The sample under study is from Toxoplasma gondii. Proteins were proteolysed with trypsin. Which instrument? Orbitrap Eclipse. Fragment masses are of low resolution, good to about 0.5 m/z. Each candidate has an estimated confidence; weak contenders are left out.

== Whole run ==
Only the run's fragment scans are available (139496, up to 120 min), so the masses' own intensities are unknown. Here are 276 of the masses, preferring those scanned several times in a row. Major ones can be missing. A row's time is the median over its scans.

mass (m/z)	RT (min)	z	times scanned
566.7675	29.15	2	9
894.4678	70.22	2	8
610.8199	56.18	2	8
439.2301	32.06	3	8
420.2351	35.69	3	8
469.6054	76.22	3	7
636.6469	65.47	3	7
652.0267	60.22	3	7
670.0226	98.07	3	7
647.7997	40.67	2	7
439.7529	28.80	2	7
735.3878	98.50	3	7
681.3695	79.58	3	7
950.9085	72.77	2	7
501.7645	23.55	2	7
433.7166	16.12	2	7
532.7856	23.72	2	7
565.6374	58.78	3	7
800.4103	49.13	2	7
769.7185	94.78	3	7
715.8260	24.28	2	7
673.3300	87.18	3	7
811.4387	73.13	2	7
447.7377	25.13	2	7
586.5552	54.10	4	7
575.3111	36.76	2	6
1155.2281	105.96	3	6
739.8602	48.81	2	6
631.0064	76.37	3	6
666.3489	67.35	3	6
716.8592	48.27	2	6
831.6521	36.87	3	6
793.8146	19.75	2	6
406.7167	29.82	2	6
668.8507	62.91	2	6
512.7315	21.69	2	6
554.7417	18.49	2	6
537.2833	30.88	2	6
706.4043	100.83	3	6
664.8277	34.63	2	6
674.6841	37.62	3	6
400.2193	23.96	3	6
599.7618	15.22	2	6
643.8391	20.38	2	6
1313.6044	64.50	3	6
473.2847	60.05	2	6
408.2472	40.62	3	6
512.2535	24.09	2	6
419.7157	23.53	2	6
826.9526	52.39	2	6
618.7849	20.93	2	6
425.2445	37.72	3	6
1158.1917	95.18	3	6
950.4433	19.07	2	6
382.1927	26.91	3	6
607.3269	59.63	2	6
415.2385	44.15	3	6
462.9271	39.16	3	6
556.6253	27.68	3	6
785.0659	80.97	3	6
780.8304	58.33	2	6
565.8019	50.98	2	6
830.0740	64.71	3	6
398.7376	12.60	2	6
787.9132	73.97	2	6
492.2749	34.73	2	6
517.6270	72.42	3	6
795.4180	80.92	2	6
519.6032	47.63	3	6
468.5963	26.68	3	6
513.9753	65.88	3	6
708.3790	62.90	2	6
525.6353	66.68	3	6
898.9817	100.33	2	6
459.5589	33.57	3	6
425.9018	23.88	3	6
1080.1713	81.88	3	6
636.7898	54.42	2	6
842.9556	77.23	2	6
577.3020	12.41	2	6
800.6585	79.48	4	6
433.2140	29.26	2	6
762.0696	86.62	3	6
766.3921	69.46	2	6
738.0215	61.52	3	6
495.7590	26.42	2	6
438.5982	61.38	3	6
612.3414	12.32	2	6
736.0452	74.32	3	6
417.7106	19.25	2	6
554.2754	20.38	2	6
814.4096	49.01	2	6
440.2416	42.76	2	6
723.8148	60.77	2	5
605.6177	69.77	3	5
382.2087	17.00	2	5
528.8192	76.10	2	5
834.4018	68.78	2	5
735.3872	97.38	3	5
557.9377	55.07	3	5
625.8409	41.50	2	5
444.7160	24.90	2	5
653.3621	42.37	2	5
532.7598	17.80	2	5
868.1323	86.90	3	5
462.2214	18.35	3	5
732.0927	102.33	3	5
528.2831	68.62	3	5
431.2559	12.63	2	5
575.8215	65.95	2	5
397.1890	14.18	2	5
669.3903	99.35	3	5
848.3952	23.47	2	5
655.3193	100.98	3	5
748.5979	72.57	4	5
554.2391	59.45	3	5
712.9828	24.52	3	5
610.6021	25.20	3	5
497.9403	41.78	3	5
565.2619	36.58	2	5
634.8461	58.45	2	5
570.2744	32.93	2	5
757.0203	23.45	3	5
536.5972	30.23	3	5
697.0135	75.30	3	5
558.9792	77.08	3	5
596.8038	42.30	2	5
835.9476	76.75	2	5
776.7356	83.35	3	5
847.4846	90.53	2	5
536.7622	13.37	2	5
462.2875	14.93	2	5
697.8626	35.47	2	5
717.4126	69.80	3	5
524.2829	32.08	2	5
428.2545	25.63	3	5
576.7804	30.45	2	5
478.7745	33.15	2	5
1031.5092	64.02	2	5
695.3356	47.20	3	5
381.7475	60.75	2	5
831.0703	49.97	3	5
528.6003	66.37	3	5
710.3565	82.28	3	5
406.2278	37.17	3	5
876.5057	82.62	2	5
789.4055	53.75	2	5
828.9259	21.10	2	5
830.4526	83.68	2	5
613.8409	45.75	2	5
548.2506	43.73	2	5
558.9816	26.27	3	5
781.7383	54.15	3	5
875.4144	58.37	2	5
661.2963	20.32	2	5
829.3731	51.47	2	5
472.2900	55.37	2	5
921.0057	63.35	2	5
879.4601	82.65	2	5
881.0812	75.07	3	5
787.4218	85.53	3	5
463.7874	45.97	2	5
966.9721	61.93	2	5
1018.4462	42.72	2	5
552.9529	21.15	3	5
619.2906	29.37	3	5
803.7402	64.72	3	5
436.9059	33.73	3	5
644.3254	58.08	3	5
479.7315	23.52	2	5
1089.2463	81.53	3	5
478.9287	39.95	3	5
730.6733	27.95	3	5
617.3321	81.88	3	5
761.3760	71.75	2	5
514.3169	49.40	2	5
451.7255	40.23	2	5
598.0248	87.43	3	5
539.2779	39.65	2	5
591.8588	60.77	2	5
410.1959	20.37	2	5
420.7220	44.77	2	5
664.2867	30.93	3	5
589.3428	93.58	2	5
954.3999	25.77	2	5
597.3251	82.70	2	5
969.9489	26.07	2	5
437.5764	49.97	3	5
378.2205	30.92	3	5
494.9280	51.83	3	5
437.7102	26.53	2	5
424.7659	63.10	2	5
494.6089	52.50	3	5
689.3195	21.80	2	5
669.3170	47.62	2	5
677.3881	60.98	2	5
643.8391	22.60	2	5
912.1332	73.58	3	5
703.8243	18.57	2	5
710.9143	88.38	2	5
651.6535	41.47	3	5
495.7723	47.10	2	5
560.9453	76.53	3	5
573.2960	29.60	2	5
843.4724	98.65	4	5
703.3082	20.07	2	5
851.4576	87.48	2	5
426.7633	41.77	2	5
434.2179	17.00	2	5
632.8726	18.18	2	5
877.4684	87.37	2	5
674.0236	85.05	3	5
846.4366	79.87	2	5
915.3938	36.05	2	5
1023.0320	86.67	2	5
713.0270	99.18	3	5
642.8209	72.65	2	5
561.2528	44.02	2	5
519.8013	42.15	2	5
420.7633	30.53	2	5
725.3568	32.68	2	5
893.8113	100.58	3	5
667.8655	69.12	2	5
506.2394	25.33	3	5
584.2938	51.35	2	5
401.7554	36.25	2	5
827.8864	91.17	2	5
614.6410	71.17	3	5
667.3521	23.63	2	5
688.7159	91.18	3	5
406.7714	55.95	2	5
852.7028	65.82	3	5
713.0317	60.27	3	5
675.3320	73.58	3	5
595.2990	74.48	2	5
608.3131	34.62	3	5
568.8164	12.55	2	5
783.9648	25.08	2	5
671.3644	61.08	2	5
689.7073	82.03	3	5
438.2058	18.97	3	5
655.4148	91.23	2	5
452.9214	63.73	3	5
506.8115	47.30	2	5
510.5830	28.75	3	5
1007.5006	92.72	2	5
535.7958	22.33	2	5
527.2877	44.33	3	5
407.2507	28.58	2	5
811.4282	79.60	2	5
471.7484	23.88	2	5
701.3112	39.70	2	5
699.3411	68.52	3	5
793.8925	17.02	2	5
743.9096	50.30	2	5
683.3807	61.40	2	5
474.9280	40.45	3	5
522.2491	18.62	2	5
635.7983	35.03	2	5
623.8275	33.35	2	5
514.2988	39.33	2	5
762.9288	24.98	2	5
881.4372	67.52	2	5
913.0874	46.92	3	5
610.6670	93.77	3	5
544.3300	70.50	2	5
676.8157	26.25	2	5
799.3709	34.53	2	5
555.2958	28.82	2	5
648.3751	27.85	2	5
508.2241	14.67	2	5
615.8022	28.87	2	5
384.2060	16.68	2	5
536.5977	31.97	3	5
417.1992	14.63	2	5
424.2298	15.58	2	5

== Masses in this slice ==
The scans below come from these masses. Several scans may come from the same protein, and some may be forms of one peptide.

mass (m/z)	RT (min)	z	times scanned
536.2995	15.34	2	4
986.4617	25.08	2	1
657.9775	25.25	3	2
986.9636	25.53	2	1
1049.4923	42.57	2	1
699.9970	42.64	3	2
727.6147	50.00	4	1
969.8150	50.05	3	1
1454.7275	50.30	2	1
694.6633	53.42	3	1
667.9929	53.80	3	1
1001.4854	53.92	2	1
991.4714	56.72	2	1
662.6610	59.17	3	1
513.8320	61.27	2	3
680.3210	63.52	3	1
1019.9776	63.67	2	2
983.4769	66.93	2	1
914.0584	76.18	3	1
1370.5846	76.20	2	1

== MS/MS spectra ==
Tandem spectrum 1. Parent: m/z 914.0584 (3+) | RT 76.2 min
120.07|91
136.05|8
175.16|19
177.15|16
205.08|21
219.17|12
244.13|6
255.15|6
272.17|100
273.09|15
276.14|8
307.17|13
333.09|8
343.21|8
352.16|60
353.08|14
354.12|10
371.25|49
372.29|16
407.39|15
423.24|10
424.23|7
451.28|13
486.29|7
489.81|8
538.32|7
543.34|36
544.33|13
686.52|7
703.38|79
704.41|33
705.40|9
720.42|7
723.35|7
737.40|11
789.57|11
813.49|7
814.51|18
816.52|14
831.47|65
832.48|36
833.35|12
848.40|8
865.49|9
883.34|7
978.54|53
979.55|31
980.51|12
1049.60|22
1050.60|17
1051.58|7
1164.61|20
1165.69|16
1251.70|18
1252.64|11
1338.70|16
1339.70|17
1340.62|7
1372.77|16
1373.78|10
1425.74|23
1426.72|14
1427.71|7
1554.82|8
Explained peaks:
175.16  y(1)
272.17  y(2)
371.25  y(3)
486.29  y(4)
543.34  y(5)
703.38  y(6)
831.47  y(7)
978.54  y(8)
489.81  y(8)^2+
1049.60  y(9)
1164.61  y(10)
1251.70  y(11)
1338.70  y(12)
1425.74  y(13)
205.08  b(2)
352.16  b(3)
451.28  b(4)
538.32  b(5)
816.52  b(7)
255.15  y(2)-17
813.49  y(7)-18
814.51  y(7)-17
177.15  a(2)
120.07  imm. F
136.05  imm. Y
353.08  b(3) iso1
372.29  y(3) iso1
544.33  y(5) iso1
704.41  y(6) iso1
832.48  y(7) iso1
979.55  y(8) iso1
1050.60  y(9) iso1
1165.69  y(10) iso1
1252.64  y(11) iso1
1426.72  y(13) iso1
Shortlist:
  GFFVSDYENQQSSSDAFQC[Carbamidomethyl]GDVPR 99%

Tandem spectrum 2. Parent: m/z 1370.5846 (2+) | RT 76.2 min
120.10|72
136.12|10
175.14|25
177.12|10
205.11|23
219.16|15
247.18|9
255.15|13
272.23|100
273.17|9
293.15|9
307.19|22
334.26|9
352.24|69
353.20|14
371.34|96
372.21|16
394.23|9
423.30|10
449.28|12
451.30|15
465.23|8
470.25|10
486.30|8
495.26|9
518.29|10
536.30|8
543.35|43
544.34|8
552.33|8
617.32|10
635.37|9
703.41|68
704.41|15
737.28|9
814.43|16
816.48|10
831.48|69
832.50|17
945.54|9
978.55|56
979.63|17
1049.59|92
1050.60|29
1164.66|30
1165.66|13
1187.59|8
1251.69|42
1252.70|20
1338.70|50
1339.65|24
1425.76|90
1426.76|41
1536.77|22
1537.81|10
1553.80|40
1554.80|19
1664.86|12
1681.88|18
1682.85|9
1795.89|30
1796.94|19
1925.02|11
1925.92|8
Same neutral mass as scan 1, at another charge and at about the same time. Shared peaks include that scan's y(6), y(7), y(8), y(9), y(10), y(11), y(12) and y(13).
Explained peaks:
175.14  y(1)
272.23  y(2)
371.34  y(3)
486.30  y(4)
543.35  y(5)
703.41  y(6)
831.48  y(7)
978.55  y(8)
1049.59  y(9)
1164.66  y(10)
1251.69  y(11)
1338.70  y(12)
1425.76  y(13)
1553.80  y(14)
1681.88  y(15)
1795.89  y(16)
1925.02  y(17)
205.11  b(2)
352.24  b(3)
451.30  b(4)
816.48  b(7)
945.54  b(8)
1187.59  b(10)
255.15  y(2)-17
814.43  y(7)-17
1536.77  y(14)-17
1664.86  y(15)-17
334.26  b(3)-18
635.37  b(6)-18
177.12  a(2)
423.30  a(4)
120.10  imm. F
136.12  imm. Y
353.20  b(3) iso1
372.21  y(3) iso1
544.34  y(5) iso1
704.41  y(6) iso1
832.50  y(7) iso1
979.63  y(8) iso1
1050.60  y(9) iso1
1165.66  y(10) iso1
1252.70  y(11) iso1
1339.65  y(12) iso1
1426.76  y(13) iso1
1537.81  y(14)-17 iso1
1554.80  y(14) iso1
1682.85  y(15) iso1
1796.94  y(16) iso1
1925.92  y(17) iso1
Shortlist:
  GFFVSDYENQQSSSDAFQC[Carbamidomethyl]GDVPR 99%

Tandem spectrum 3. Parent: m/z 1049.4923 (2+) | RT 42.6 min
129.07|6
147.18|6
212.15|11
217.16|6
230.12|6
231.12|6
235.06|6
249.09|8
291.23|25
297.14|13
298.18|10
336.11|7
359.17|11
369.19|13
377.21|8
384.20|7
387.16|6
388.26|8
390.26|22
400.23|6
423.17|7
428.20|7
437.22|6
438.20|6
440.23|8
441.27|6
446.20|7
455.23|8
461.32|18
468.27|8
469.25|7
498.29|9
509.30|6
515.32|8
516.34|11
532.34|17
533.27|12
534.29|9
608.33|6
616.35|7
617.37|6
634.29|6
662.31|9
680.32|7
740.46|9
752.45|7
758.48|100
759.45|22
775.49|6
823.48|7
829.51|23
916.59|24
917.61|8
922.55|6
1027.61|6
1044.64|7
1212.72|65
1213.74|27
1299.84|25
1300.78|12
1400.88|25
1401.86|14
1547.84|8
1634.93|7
Explained peaks:
147.18  y(1)
291.23  y(3)
390.26  y(4)
461.32  y(5)
532.34  y(6)
758.48  y(8)
829.51  y(9)
916.59  y(10)
1044.64  y(11)
1212.72  y(13)
1299.84  y(14)
1400.88  y(15)
1547.84  y(16)
1634.93  y(17)
230.12  b(3)
377.21  b(4)
217.16  y(2)-17
515.32  y(6)-17
740.46  y(8)-18
1027.61  y(11)-17
212.15  b(3)-18
359.17  b(4)-18
446.20  b(5)-18
680.32  b(7)-18
759.45  y(8) iso1
917.61  y(10) iso1
1213.74  y(13) iso1
1300.78  y(14) iso1
1401.86  y(15) iso1
Shortlist:
  GATM[Oxidation]SSFTSPAQSAPEAAVGSK 99%

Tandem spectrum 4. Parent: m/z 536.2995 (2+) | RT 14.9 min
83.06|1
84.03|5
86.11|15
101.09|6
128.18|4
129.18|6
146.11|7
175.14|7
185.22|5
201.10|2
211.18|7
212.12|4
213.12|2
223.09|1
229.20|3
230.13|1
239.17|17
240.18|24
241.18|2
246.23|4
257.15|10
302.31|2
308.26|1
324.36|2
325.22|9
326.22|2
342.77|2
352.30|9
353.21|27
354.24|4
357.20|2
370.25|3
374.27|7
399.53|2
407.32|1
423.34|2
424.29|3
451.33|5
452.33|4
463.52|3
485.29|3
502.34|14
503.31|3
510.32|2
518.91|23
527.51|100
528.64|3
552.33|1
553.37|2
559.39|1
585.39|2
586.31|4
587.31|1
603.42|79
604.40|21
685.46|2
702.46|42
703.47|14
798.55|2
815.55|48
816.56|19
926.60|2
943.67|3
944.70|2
Explained peaks:
175.14  y(1)
246.23  y(2)
374.27  y(3)
502.34  y(4)
603.42  y(5)
702.46  y(6)
815.55  y(7)
943.67  y(8)
257.15  b(2)
370.25  b(3)
357.20  y(3)-17
485.29  y(4)-17
586.31  y(5)-17
685.46  y(6)-17
239.17  b(2)-18
240.18  b(2)-17
352.30  b(3)-18
353.21  b(3)-17
451.33  b(4)-18
552.33  b(5)-18
101.09  a(1)
527.51  precursor-18^2+
86.11  imm. L/I
354.24  b(3)-17 iso1
503.31  y(4) iso1
587.31  y(5)-17 iso1
604.40  y(5) iso1
703.47  y(6) iso1
816.56  y(7) iso1
944.70  y(8) iso1
Shortlist:
  QQLVTQQAR 99%

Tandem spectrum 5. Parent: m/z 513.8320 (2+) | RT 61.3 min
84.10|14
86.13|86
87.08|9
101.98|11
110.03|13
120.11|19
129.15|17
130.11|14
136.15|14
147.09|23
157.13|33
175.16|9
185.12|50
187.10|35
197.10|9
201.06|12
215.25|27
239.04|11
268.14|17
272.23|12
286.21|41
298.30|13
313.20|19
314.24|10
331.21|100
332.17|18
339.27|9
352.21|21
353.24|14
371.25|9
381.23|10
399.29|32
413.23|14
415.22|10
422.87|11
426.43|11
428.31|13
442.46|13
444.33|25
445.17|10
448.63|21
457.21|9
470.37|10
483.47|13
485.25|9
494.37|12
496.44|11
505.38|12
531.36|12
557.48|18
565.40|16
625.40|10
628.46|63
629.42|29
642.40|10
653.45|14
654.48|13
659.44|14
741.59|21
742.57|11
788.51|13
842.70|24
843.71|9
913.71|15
Explained peaks:
147.09  y(1)
331.21  y(3)
444.33  y(4)
557.48  y(5)
628.46  y(6)
741.59  y(7)
842.70  y(8)
913.71  y(9)
185.12  b(2)
286.21  b(3)
399.29  b(4)
470.37  b(5)
129.15  y(1)-18
313.20  y(3)-18
268.14  b(3)-18
381.23  b(4)-18
565.40  b(6)-18
157.13  a(2)
371.25  a(4) or y(7)^2+
445.17  y(4) iso1
629.42  y(6) iso1
742.57  y(7) iso1
843.71  y(8) iso1
Shortlist:
  LATLAIIPSK 99%

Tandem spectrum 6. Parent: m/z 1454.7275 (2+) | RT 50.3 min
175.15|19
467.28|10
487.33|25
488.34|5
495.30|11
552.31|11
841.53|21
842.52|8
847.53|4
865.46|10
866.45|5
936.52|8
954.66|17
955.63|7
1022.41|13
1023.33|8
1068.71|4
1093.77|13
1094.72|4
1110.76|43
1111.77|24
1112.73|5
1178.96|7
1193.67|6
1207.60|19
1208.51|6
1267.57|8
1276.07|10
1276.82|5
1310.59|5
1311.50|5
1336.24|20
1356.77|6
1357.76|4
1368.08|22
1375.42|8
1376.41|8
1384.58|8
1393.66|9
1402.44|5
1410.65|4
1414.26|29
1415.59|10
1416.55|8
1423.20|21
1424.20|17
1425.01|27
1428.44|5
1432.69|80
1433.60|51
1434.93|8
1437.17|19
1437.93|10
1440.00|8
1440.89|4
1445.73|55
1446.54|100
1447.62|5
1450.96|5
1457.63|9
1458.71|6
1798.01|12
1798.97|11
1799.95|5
Explained peaks:
175.15  y(1)
487.33  y(4)
841.53  y(7)
954.66  y(8)
1110.76  y(9)
1450.96  y(12)
1022.41  y(18)^2+
1276.07  y(23)^2+
1375.42  y(25)^2+
495.30  b(5)
552.31  b(6)
865.46  b(9)
936.52  b(10)
1193.67  b(13)
1356.77  b(14)
1457.63  b(15)
1798.01  b(18)
1310.59  b(25)^2+
1093.77  y(9)-17
847.53  b(9)-18
467.28  a(5)
1207.60  y(22)^2+ or y(10)-18
488.34  y(4) iso1
842.52  y(7) iso1
866.45  b(9) iso1
955.63  y(8) iso1
1094.72  y(9)-17 iso1
1111.77  y(9) iso1
1357.76  b(14) iso1
1458.71  b(15) iso1
1798.97  b(18) iso1
Shortlist:
  TGAQHGPSEASGLYTPQDRLPQEAQIR isolated at M+1 98%

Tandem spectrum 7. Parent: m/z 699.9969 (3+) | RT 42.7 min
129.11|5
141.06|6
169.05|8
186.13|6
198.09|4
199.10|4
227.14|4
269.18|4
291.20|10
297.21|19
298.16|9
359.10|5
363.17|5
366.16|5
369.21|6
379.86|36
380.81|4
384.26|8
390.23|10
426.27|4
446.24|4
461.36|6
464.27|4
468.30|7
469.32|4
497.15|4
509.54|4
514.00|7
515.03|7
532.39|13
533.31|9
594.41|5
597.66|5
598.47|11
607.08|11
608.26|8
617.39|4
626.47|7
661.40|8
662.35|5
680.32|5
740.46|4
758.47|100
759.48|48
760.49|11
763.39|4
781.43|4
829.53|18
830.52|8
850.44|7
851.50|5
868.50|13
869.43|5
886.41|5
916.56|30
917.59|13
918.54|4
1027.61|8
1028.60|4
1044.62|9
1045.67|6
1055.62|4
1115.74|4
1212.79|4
The same neutral mass as scan 3, at another charge and at about the same time. Shared peaks include that scan's y(4), y(5), y(6), y(8), y(9), y(10), y(11) and y(13).
Explained peaks:
291.20  y(3)
390.23  y(4)
461.36  y(5)
532.39  y(6)
661.40  y(7)
758.47  y(8)
379.86  y(8)^2+
829.53  y(9)
916.56  y(10)
1044.62  y(11)
1115.74  y(12)
1212.79  y(13)
607.08  y(13)^2+
129.11  b(2)
464.27  b(5)
886.41  b(9)
740.46  y(8)-18
1027.61  y(11)-17
446.24  b(5)-18
680.32  b(7)-18
781.43  b(8)-18
868.50  b(9)-18
626.47  b(13)-18^2+
759.48  y(8) iso1
830.52  y(9) iso1
869.43  b(9)-18 iso1
917.59  y(10) iso1
1028.60  y(11)-17 iso1
1045.67  y(11) iso1
Shortlist:
  GATM[Oxidation]SSFTSPAQSAPEAAVGSK 99%

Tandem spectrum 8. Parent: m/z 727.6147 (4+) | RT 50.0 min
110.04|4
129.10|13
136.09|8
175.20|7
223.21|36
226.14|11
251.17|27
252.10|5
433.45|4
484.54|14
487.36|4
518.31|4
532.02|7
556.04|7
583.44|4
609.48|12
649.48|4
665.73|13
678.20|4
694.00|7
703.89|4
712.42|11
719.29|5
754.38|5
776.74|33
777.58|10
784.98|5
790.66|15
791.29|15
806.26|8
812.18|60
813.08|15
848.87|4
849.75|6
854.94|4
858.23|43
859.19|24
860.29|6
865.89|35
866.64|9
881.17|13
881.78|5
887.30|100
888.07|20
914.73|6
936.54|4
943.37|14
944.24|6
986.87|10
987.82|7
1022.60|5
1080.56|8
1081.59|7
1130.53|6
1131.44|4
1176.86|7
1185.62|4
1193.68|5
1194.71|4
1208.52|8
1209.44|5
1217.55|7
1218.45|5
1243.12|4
Explained peaks:
175.20  y(1)
487.36  y(4)
556.04  y(9)^2+
776.74  y(13)^2+
858.23  y(14)^2+
914.73  y(15)^2+
943.37  y(16)^2+
986.87  y(17)^2+
649.48  b(7)
1080.56  b(12)
1193.68  b(13)
110.04  imm. H
136.09  imm. Y
1081.59  b(12) iso1
1194.71  b(13) iso1
Shortlist:
  TGAQHGPSEASGLYTPQDRLPQEAQIR 90%

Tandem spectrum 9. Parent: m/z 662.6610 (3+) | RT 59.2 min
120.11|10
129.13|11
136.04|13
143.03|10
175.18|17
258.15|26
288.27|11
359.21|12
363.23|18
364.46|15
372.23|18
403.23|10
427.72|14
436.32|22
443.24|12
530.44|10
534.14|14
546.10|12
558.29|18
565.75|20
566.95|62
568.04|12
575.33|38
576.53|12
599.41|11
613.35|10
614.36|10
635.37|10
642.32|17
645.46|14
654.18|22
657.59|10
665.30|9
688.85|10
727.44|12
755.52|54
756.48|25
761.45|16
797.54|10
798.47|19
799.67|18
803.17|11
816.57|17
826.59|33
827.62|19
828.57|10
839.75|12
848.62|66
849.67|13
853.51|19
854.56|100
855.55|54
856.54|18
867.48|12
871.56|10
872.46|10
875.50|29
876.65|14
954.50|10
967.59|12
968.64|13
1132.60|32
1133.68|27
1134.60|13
Explained peaks:
175.18  y(1)
363.23  y(3)
575.33  y(5)
288.27  y(5)^2+
761.45  y(7)
875.50  y(8)
1132.60  y(10)
566.95  y(10)^2+
359.21  b(3)
642.32  b(5)
854.56  b(7)
613.35  b(10)^2+
727.44  a(6)
855.55  b(7) iso1
876.65  y(8) iso1
1133.68  y(10) iso1
Shortlist:
  MARPWLVPC[Carbamidomethyl]NVSPDSTR 99%

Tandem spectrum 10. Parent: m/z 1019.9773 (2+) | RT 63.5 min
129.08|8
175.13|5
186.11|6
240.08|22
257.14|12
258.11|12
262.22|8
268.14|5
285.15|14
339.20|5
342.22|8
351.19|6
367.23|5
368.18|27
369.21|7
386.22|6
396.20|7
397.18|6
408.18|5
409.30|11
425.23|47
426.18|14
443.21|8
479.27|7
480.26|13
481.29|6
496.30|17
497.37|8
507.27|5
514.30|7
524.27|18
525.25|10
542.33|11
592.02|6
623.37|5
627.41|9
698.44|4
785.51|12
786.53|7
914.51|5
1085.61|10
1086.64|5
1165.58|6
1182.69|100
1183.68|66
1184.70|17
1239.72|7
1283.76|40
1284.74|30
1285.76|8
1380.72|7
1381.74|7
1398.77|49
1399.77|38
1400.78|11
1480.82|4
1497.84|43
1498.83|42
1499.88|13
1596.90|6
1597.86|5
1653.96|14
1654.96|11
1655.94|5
Explained peaks:
175.13  y(1)
262.22  y(2)
409.30  y(3)
480.26  y(4)
627.41  y(5)
698.44  y(6)
785.51  y(7)
914.51  y(8)
1085.61  y(10)
1182.69  y(11)
592.02  y(11)^2+
1283.76  y(12)
1398.77  y(13)
1497.84  y(14)
1596.90  y(15)
1653.96  y(16)
386.22  b(3)
443.21  b(4)
542.33  b(5)
1165.58  y(11)-17
1380.72  y(13)-18
1480.82  y(14)-17
240.08  b(2)-18
368.18  b(3)-18
425.23  b(4)-18
524.27  b(5)-18
623.37  b(6)-18
514.30  a(5)
481.29  y(4) iso1
786.53  y(7) iso1
1086.64  y(10) iso1
1183.68  y(11) iso1
1284.74  y(12) iso1
1399.77  y(13) iso1
1498.83  y(14) iso1
1597.86  y(15) iso1
1654.96  y(16) iso1
Shortlist:
  EQQGVVDTPGNESAFAFSR 99%

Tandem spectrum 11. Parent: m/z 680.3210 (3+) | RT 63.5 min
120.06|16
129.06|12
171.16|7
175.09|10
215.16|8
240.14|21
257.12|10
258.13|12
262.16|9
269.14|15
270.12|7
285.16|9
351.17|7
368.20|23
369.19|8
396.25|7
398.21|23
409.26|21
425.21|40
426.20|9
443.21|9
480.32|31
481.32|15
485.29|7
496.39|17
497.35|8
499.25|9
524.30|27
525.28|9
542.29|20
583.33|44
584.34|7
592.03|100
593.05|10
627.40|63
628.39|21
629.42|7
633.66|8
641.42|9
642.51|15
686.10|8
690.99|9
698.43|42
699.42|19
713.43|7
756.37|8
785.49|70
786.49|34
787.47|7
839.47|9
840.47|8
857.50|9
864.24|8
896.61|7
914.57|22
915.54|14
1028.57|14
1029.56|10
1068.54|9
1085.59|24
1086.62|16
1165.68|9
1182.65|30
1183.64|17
The same neutral mass as scan 10, in a different charge state and at about the same time. Shared peaks include scan 10's y(4), y(5), y(6), y(7), y(8), y(10), y(11) and y(11)^2+.
Explained peaks:
175.09  y(1)
262.16  y(2)
409.26  y(3)
480.32  y(4)
627.40  y(5)
698.43  y(6)
785.49  y(7)
914.57  y(8)
1028.57  y(9)
1085.59  y(10)
1182.65  y(11)
592.03  y(11)^2+
642.51  y(12)^2+
258.13  b(2)
443.21  b(4)
542.29  b(5)
641.42  b(6)
756.37  b(7)
857.50  b(8)
896.61  y(8)-18
1068.54  y(10)-17
690.99  y(13)-18^2+
240.14  b(2)-18
368.20  b(3)-18
425.21  b(4)-18
524.30  b(5)-18
839.47  b(8)-18
120.06  imm. F
628.39  y(5) iso1
699.42  y(6) iso1
786.49  y(7) iso1
915.54  y(8) iso1
1029.56  y(9) iso1
1086.62  y(10) iso1
1183.64  y(11) iso1
Shortlist:
  EQQGVVDTPGNESAFAFSR 99%

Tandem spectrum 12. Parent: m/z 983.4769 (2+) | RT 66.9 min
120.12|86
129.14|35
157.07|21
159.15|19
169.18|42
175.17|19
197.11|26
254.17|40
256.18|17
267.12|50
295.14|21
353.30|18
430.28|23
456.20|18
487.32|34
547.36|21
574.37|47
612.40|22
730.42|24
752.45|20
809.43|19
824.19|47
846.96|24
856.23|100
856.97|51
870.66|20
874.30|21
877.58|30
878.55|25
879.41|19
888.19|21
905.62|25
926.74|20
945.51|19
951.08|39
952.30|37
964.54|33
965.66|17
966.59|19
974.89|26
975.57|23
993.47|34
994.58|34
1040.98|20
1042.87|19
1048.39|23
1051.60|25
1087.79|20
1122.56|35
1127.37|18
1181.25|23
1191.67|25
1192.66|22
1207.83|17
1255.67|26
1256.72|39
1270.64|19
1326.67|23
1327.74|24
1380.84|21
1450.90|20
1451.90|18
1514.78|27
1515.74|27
Explained peaks:
430.28  y(4)
487.32  y(5)
574.37  y(6)
730.42  y(8)
877.58  y(9)
964.54  y(10)
1051.60  y(11)
1255.67  y(13)
1326.67  y(14)
1514.78  y(16)
856.23  y(18)^2+
905.62  y(19)^2+
157.07  b(2)
256.18  b(3)
353.30  b(4)
129.14  a(2)
612.40  a(7)
974.89  precursor-18^2+
120.12  imm. F
965.66  y(10) iso1
1327.74  y(14) iso1
1515.74  y(16) iso1
Shortlist:
  GVVPVGMAGM[Oxidation]SSFGVSGPGEK 98%

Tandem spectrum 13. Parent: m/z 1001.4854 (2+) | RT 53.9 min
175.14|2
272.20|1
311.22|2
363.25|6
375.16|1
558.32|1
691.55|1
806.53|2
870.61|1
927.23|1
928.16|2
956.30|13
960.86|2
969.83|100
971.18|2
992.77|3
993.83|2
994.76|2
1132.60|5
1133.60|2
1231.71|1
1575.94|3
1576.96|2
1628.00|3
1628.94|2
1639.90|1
Against scan 9, this peptide measures about 16.00 Da heavier. Recurring here: scan 9's y(1), y(3) and y(10). Shifted by that mass: scan 9's b(7) to 870.61.
Explained peaks:
175.14  y(1)
363.25  y(3)
1132.60  y(10)
1628.00  y(14)
870.61  b(7)
1639.90  b(14)
558.32  y(5)-17
992.77  precursor-18^2+
1133.60  y(10) iso1
1628.94  y(14) iso1
Shortlist:
  M[Oxidation]ARPWLVPC[Carbamidomethyl]NVSPDSTR 90%

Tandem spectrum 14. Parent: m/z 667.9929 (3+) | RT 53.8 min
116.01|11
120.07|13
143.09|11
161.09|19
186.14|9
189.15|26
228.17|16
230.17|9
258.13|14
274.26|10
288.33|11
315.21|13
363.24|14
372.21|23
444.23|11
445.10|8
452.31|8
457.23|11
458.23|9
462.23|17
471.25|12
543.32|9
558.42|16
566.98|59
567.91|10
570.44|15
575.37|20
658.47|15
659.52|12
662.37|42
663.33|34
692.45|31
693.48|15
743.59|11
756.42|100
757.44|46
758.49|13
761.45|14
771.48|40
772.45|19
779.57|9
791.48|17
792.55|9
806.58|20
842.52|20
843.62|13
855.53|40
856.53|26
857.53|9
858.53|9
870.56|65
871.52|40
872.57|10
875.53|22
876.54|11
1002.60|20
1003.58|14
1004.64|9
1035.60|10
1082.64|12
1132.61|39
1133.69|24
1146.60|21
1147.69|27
Same neutral mass as scan 13, in a different charge state and at about the same time. Shared peaks include that scan's b(7), y(3) and y(10).
Explained peaks:
363.24  y(3)
575.37  y(5)
288.33  y(5)^2+
662.37  y(6)
761.45  y(7)
875.53  y(8)
1035.60  y(9)
1132.61  y(10)
566.98  y(10)^2+
658.47  b(5)
771.48  b(6)
870.56  b(7)
120.07  a(1)
842.52  a(7)
772.45  b(6) iso1
871.52  b(7) iso1
876.54  y(8) iso1
1133.69  y(10) iso1
Shortlist:
  M[Oxidation]ARPWLVPC[Carbamidomethyl]NVSPDSTR 99%

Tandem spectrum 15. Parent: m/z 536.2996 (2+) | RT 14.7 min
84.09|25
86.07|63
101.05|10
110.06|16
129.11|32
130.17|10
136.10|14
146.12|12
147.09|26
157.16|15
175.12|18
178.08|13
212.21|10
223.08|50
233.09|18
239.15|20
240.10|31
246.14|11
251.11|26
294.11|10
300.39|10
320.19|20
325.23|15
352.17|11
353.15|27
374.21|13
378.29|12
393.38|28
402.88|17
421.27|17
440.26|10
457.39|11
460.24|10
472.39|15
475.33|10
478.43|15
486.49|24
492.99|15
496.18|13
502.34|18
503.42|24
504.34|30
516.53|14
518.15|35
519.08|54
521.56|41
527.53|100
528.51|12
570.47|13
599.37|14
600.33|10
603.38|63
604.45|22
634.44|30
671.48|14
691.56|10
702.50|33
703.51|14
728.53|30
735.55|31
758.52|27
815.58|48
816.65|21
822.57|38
Same precursor as scan 4 and at about the same time. Shared peaks include that scan's y(1), y(2), y(3), y(4), y(5), y(6) and y(7).
Explained peaks:
175.12  y(1)
246.14  y(2)
374.21  y(3)
502.34  y(4)
603.38  y(5)
702.50  y(6)
815.58  y(7)
472.39  y(8)^2+
570.47  b(5)
157.16  y(1)-18
239.15  b(2)-18
240.10  b(2)-17
353.15  b(3)-17
101.05  a(1)
352.17  b(3)-18 or y(6)^2+
527.53  precursor-18^2+
86.07  imm. L/I
604.45  y(5) iso1
703.51  y(6) iso1
816.65  y(7) iso1
Shortlist:
  QQLVTQQAR 99%

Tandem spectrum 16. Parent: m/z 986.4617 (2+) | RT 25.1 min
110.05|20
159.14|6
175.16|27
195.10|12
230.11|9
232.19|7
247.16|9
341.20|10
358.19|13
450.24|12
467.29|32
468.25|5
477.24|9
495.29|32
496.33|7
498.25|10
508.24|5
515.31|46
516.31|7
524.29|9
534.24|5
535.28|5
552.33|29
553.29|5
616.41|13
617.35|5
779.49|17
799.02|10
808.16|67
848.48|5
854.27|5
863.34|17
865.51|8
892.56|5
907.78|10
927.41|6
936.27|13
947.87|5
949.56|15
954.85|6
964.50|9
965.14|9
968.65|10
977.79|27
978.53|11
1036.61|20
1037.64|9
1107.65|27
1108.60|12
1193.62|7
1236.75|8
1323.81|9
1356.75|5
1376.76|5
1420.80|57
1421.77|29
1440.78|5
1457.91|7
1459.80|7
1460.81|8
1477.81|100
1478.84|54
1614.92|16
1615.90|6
Explained peaks:
175.16  y(1)
515.31  y(4)
616.41  y(5)
779.49  y(6)
892.56  y(7)
949.56  y(8)
1036.61  y(9)
1107.65  y(10)
1236.75  y(11)
1323.81  y(12)
1420.80  y(13)
1477.81  y(14)
1614.92  y(15)
808.16  y(15)^2+
907.78  y(17)^2+
936.27  y(18)^2+
159.14  b(2)
230.11  b(3)
358.19  b(4)
495.29  b(5)
552.33  b(6)
865.51  b(9)
1193.62  b(13)
1356.75  b(14)
1457.91  b(15)
498.25  y(4)-17
1459.80  y(14)-18
1460.81  y(14)-17
799.02  y(15)-18^2+
341.20  b(4)-17
477.24  b(5)-18
534.24  b(6)-18
535.28  b(6)-17
848.48  b(9)-17
1440.78  b(15)-17
467.29  a(5)
524.29  a(6)
977.79  precursor-18^2+
110.05  imm. H
496.33  b(5) iso1
516.31  y(4) iso1
553.29  b(6) iso1
617.35  y(5) iso1
1037.64  y(9) iso1
1108.60  y(10) iso1
1421.77  y(13) iso1
1478.84  y(14) iso1
1615.90  y(15) iso1
Shortlist:
  TGAQHGPSEASGLYTPQDR 99%

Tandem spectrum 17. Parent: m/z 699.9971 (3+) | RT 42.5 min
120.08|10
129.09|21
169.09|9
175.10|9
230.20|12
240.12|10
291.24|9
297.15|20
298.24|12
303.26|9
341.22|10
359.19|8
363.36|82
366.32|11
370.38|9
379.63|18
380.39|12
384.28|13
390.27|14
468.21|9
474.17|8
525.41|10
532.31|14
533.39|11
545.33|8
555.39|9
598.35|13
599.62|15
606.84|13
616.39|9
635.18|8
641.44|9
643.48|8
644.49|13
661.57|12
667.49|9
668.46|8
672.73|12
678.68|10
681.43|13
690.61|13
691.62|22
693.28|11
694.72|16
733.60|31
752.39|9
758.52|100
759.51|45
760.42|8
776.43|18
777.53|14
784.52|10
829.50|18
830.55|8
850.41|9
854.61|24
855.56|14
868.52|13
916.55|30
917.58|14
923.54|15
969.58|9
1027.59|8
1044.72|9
The same neutral mass as scan 3, at another charge and at about the same time. Shared peaks include scan 3's b(3), y(3), y(4), y(6), y(8), y(9), y(10) and y(11).
Explained peaks:
291.24  y(3)
390.27  y(4)
532.31  y(6)
758.52  y(8)
829.50  y(9)
916.55  y(10)
1044.72  y(11)
606.84  y(13)^2+
129.09  b(2)
230.20  b(3)
1027.59  y(11)-17
359.19  b(4)-18
120.08  imm. F
759.51  y(8) iso1
830.55  y(9) iso1
917.58  y(10) iso1
Shortlist:
  GATM[Oxidation]SSFTSPAQSAPEAAVGSK 99%

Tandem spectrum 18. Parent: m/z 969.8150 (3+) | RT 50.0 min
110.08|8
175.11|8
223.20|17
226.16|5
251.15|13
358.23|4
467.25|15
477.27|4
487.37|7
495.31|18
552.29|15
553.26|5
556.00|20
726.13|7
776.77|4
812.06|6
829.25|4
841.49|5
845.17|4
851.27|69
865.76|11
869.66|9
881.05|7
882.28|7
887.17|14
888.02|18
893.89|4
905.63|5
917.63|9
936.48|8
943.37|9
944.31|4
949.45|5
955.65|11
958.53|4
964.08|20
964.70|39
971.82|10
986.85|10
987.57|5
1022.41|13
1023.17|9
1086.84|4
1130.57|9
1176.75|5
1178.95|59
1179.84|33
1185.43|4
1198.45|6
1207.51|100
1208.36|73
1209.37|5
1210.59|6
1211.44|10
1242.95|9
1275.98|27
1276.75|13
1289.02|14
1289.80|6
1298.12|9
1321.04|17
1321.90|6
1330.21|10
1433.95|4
The same neutral mass as scan 8, at another charge and at about the same time. Shared peaks include scan 8's y(1), y(4), y(9)^2+, y(13)^2+, y(16)^2+ and y(17)^2+.
Explained peaks:
175.11  y(1)
487.37  y(4)
841.49  y(7)
556.00  y(9)^2+
726.13  y(12)^2+
776.77  y(13)^2+
943.37  y(16)^2+
986.85  y(17)^2+
1022.41  y(18)^2+
1086.84  y(19)^2+
1178.95  y(21)^2+
1207.51  y(22)^2+
1275.98  y(23)^2+
358.23  b(4)
495.31  b(5)
552.29  b(6)
1211.44  b(23)^2+
1433.95  y(12)-17
905.63  y(15)-18^2+
477.27  b(5)-18
467.25  a(5)
964.08  precursor-18^3+
110.08  imm. H
553.26  b(6) iso1
Shortlist:
  TGAQHGPSEASGLYTPQDRLPQEAQIR 99%

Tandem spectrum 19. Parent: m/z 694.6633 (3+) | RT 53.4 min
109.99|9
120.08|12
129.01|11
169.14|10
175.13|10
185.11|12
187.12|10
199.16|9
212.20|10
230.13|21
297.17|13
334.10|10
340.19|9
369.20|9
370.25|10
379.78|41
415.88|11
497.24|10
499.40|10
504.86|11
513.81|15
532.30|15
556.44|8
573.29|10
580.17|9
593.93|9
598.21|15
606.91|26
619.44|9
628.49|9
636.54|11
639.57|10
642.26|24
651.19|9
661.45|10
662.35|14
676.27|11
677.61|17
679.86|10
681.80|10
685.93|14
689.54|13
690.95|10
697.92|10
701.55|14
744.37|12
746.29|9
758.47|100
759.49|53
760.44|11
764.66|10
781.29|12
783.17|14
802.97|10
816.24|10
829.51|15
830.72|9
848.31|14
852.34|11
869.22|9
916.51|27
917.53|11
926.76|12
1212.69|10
Compared with scan 7, this peptide measures about 16.00 Da lighter. The peaks in common include scan 7's y(6), y(7), y(8), y(8)^2+, y(9), y(10), y(13) and y(13)^2+.
Explained peaks:
532.30  y(6)
661.45  y(7)
758.47  y(8)
379.78  y(8)^2+
829.51  y(9)
916.51  y(10)
1212.69  y(13)
606.91  y(13)^2+
129.01  b(2)
230.13  b(3)
783.17  b(8)
212.20  b(3)-18
852.34  b(9)-18 or y(18)-18^2+
120.08  imm. F
759.49  y(8) iso1
917.53  y(10) iso1
Shortlist:
  GATMSSFTSPAQSAPEAAVGSK 90%

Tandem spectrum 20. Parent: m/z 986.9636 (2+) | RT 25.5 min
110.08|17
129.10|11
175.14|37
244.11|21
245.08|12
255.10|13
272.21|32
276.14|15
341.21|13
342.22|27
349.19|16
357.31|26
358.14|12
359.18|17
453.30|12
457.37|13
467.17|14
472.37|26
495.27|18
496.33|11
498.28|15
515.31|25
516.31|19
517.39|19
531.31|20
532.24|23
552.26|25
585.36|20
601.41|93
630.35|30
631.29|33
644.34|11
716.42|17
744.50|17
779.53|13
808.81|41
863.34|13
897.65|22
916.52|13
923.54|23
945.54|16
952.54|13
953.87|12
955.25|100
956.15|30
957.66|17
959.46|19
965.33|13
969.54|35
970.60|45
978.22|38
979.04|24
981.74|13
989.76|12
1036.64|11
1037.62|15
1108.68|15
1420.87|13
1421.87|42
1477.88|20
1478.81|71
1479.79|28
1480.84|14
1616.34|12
Explained peaks:
175.14  y(1)
515.31  y(4)
779.53  y(6)
1036.64  y(9)
1420.87  y(13)
1477.88  y(14)
495.27  b(5)
552.26  b(6)
272.21  y(2)-18
498.28  y(4)-17
341.21  b(4)-17
631.29  b(7)-18
467.17  a(5)
110.08  imm. H
Shortlist:
  TGAQHGPSEASGLYTPQDR isolated at M+1 90%

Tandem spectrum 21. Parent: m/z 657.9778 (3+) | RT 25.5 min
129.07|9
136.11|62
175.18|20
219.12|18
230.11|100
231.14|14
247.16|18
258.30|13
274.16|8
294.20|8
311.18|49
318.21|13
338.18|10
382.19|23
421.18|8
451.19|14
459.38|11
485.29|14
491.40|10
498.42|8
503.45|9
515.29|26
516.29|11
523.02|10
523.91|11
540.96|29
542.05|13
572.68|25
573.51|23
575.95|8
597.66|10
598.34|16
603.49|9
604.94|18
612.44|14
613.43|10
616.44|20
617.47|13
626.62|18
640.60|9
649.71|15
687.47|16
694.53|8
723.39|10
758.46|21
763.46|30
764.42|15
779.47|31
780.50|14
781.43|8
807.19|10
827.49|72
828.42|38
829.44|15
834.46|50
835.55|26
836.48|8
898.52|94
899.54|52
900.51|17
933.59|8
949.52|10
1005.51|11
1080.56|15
Same neutral mass as scan 16, at another charge and at about the same time. Recurring here: that scan's b(3), y(1), y(4), y(5), y(6) and y(8).
Explained peaks:
175.18  y(1)
515.29  y(4)
258.30  y(4)^2+
616.44  y(5)
779.47  y(6)
949.52  y(8)
230.11  b(3)
1080.56  b(12)
540.96  b(12)^2+
597.66  b(13)^2+
598.34  y(5)-18
898.52  y(17)-18^2+
1005.51  b(11)-18
503.45  b(11)-18^2+
136.11  imm. Y
516.29  y(4) iso1
780.50  y(6) iso1
Shortlist:
  TGAQHGPSEASGLYTPQDR 90%

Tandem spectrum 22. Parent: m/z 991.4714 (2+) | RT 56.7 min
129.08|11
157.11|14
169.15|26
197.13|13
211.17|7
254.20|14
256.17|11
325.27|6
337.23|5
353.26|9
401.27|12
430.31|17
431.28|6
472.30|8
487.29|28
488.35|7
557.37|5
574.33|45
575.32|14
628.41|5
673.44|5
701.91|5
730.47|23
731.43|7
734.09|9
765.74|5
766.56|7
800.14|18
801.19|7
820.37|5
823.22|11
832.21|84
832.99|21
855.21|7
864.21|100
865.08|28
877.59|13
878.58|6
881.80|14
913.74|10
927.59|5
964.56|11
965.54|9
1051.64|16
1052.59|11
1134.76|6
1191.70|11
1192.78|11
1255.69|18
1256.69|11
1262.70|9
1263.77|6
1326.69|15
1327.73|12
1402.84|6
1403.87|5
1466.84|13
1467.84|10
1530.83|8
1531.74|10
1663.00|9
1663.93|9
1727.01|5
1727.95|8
Relative to scan 12, this peptide measures about 15.99 Da heavier. Shared peaks include that scan's y(5), y(6), y(8), y(9), y(10), y(11), y(13) and y(14). Moved by the same mass, divided by the ion's charge: that scan's y(16) to 1530.83, y(18)^2+ to 864.21, y(19)^2+ to 913.74.
Explained peaks:
430.31  y(4)
487.29  y(5)
574.33  y(6)
673.44  y(7)
730.47  y(8)
877.59  y(9)
964.56  y(10)
1051.64  y(11)
1255.69  y(13)
1326.69  y(14)
1530.83  y(16)
1727.01  y(18)
864.21  y(18)^2+
913.74  y(19)^2+
157.11  b(2)
256.17  b(3)
353.26  b(4)
557.37  y(6)-17
855.21  y(18)-18^2+
766.56  b(9)-18
325.27  a(4)
129.08  a(2) or y(1)-18
431.28  y(4) iso1
488.35  y(5) iso1
575.32  y(6) iso1
731.43  y(8) iso1
878.58  y(9) iso1
965.54  y(10) iso1
1052.59  y(11) iso1
1256.69  y(13) iso1
1327.73  y(14) iso1
Shortlist:
  GVVPVGM[Oxidation]AGM[Oxidation]SSFGVSGPGEK 99%

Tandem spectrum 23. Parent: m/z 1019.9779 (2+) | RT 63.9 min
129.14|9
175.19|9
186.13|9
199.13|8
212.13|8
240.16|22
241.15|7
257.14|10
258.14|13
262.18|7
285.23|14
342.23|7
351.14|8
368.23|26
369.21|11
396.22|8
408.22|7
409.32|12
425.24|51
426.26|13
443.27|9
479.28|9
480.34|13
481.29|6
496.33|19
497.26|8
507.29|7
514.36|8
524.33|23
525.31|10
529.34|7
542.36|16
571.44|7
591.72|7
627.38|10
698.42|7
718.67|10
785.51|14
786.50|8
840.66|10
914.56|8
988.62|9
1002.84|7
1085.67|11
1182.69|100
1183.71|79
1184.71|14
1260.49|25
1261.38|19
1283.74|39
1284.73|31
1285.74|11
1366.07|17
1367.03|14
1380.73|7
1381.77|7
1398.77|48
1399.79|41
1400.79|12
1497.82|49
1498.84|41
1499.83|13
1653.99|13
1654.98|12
Same neutral mass as scan 11, at another charge and at about the same time. Recurring here: that scan's y(3), y(4), y(5), y(6), y(7), y(8), y(10) and y(11).
Explained peaks:
175.19  y(1)
262.18  y(2)
409.32  y(3)
480.34  y(4)
627.38  y(5)
698.42  y(6)
785.51  y(7)
914.56  y(8)
1085.67  y(10)
1182.69  y(11)
1283.74  y(12)
1398.77  y(13)
1497.82  y(14)
1653.99  y(16)
258.14  b(2)
443.27  b(4)
542.36  b(5)
1380.73  y(13)-18
1381.77  y(13)-17
240.16  b(2)-18
368.23  b(3)-18
425.24  b(4)-18
524.33  b(5)-18
514.36  a(5)
786.50  y(7) iso1
1183.71  y(11) iso1
1284.73  y(12) iso1
1399.79  y(13) iso1
1498.84  y(14) iso1
1654.98  y(16) iso1
Shortlist:
  EQQGVVDTPGNESAFAFSR 99%

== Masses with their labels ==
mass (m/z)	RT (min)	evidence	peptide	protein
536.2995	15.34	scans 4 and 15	QQLVTQQAR	Uncharacterized protein (A0A7J6JZX6)
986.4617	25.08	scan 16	TGAQHGPSEASGLYTPQDR	Uncharacterized protein (A0A7J6JZX6)
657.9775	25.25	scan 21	TGAQHGPSEASGLYTPQDR	Uncharacterized protein (A0A7J6JZX6)
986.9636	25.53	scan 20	TGAQHGPSEASGLYTPQDR isolated at M+1	Uncharacterized protein (A0A7J6JZX6)
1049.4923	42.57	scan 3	GATM[Oxidation]SSFTSPAQSAPEAAVGSK	Uncharacterized protein (A0A7J6JZX6)
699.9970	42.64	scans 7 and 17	GATM[Oxidation]SSFTSPAQSAPEAAVGSK	Uncharacterized protein (A0A7J6JZX6)
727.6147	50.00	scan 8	TGAQHGPSEASGLYTPQDRLPQEAQIR	Uncharacterized protein (A0A7J6JZX6)
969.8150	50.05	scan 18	TGAQHGPSEASGLYTPQDRLPQEAQIR	Uncharacterized protein (A0A7J6JZX6)
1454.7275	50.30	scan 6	TGAQHGPSEASGLYTPQDRLPQEAQIR isolated at M+1	Uncharacterized protein (A0A7J6JZX6)
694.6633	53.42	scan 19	GATMSSFTSPAQSAPEAAVGSK	Uncharacterized protein (A0A7J6JZX6)
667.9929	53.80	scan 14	M[Oxidation]ARPWLVPC[Carbamidomethyl]NVSPDSTR	Uncharacterized protein (A0A7J6JZX6)
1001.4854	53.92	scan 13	M[Oxidation]ARPWLVPC[Carbamidomethyl]NVSPDSTR	Uncharacterized protein (A0A7J6JZX6)
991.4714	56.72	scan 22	GVVPVGM[Oxidation]AGM[Oxidation]SSFGVSGPGEK	Uncharacterized protein (A0A7J6JZX6)
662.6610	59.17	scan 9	MARPWLVPC[Carbamidomethyl]NVSPDSTR	Uncharacterized protein (A0A7J6JZX6)
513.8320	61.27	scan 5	LATLAIIPSK	Uncharacterized protein (A0A7J6JZX6)
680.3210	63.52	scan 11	EQQGVVDTPGNESAFAFSR	Uncharacterized protein (A0A7J6JZX6)
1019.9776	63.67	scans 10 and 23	EQQGVVDTPGNESAFAFSR	Uncharacterized protein (A0A7J6JZX6)
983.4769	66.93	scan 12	GVVPVGMAGM[Oxidation]SSFGVSGPGEK	Uncharacterized protein (A0A7J6JZX6)
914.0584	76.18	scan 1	GFFVSDYENQQSSSDAFQC[Carbamidomethyl]GDVPR	Uncharacterized protein (A0A7J6JZX6)
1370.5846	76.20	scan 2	GFFVSDYENQQSSSDAFQC[Carbamidomethyl]GDVPR	Uncharacterized protein (A0A7J6JZX6)

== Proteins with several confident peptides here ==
- Scans 1, 2, 3, 4, 5, 6, 7, 8, 9, 10, 11, 12, 13, 14, 15, 16, 17, 18, 19, 20, 21, 22 and 23: 9 peptides of Uncharacterized protein (TGRH88_046610, A0A7J6JZX6). These scans cover residues 189-209, 221-261, 266-316, 346-354 and 361-387 of its 1082 residues.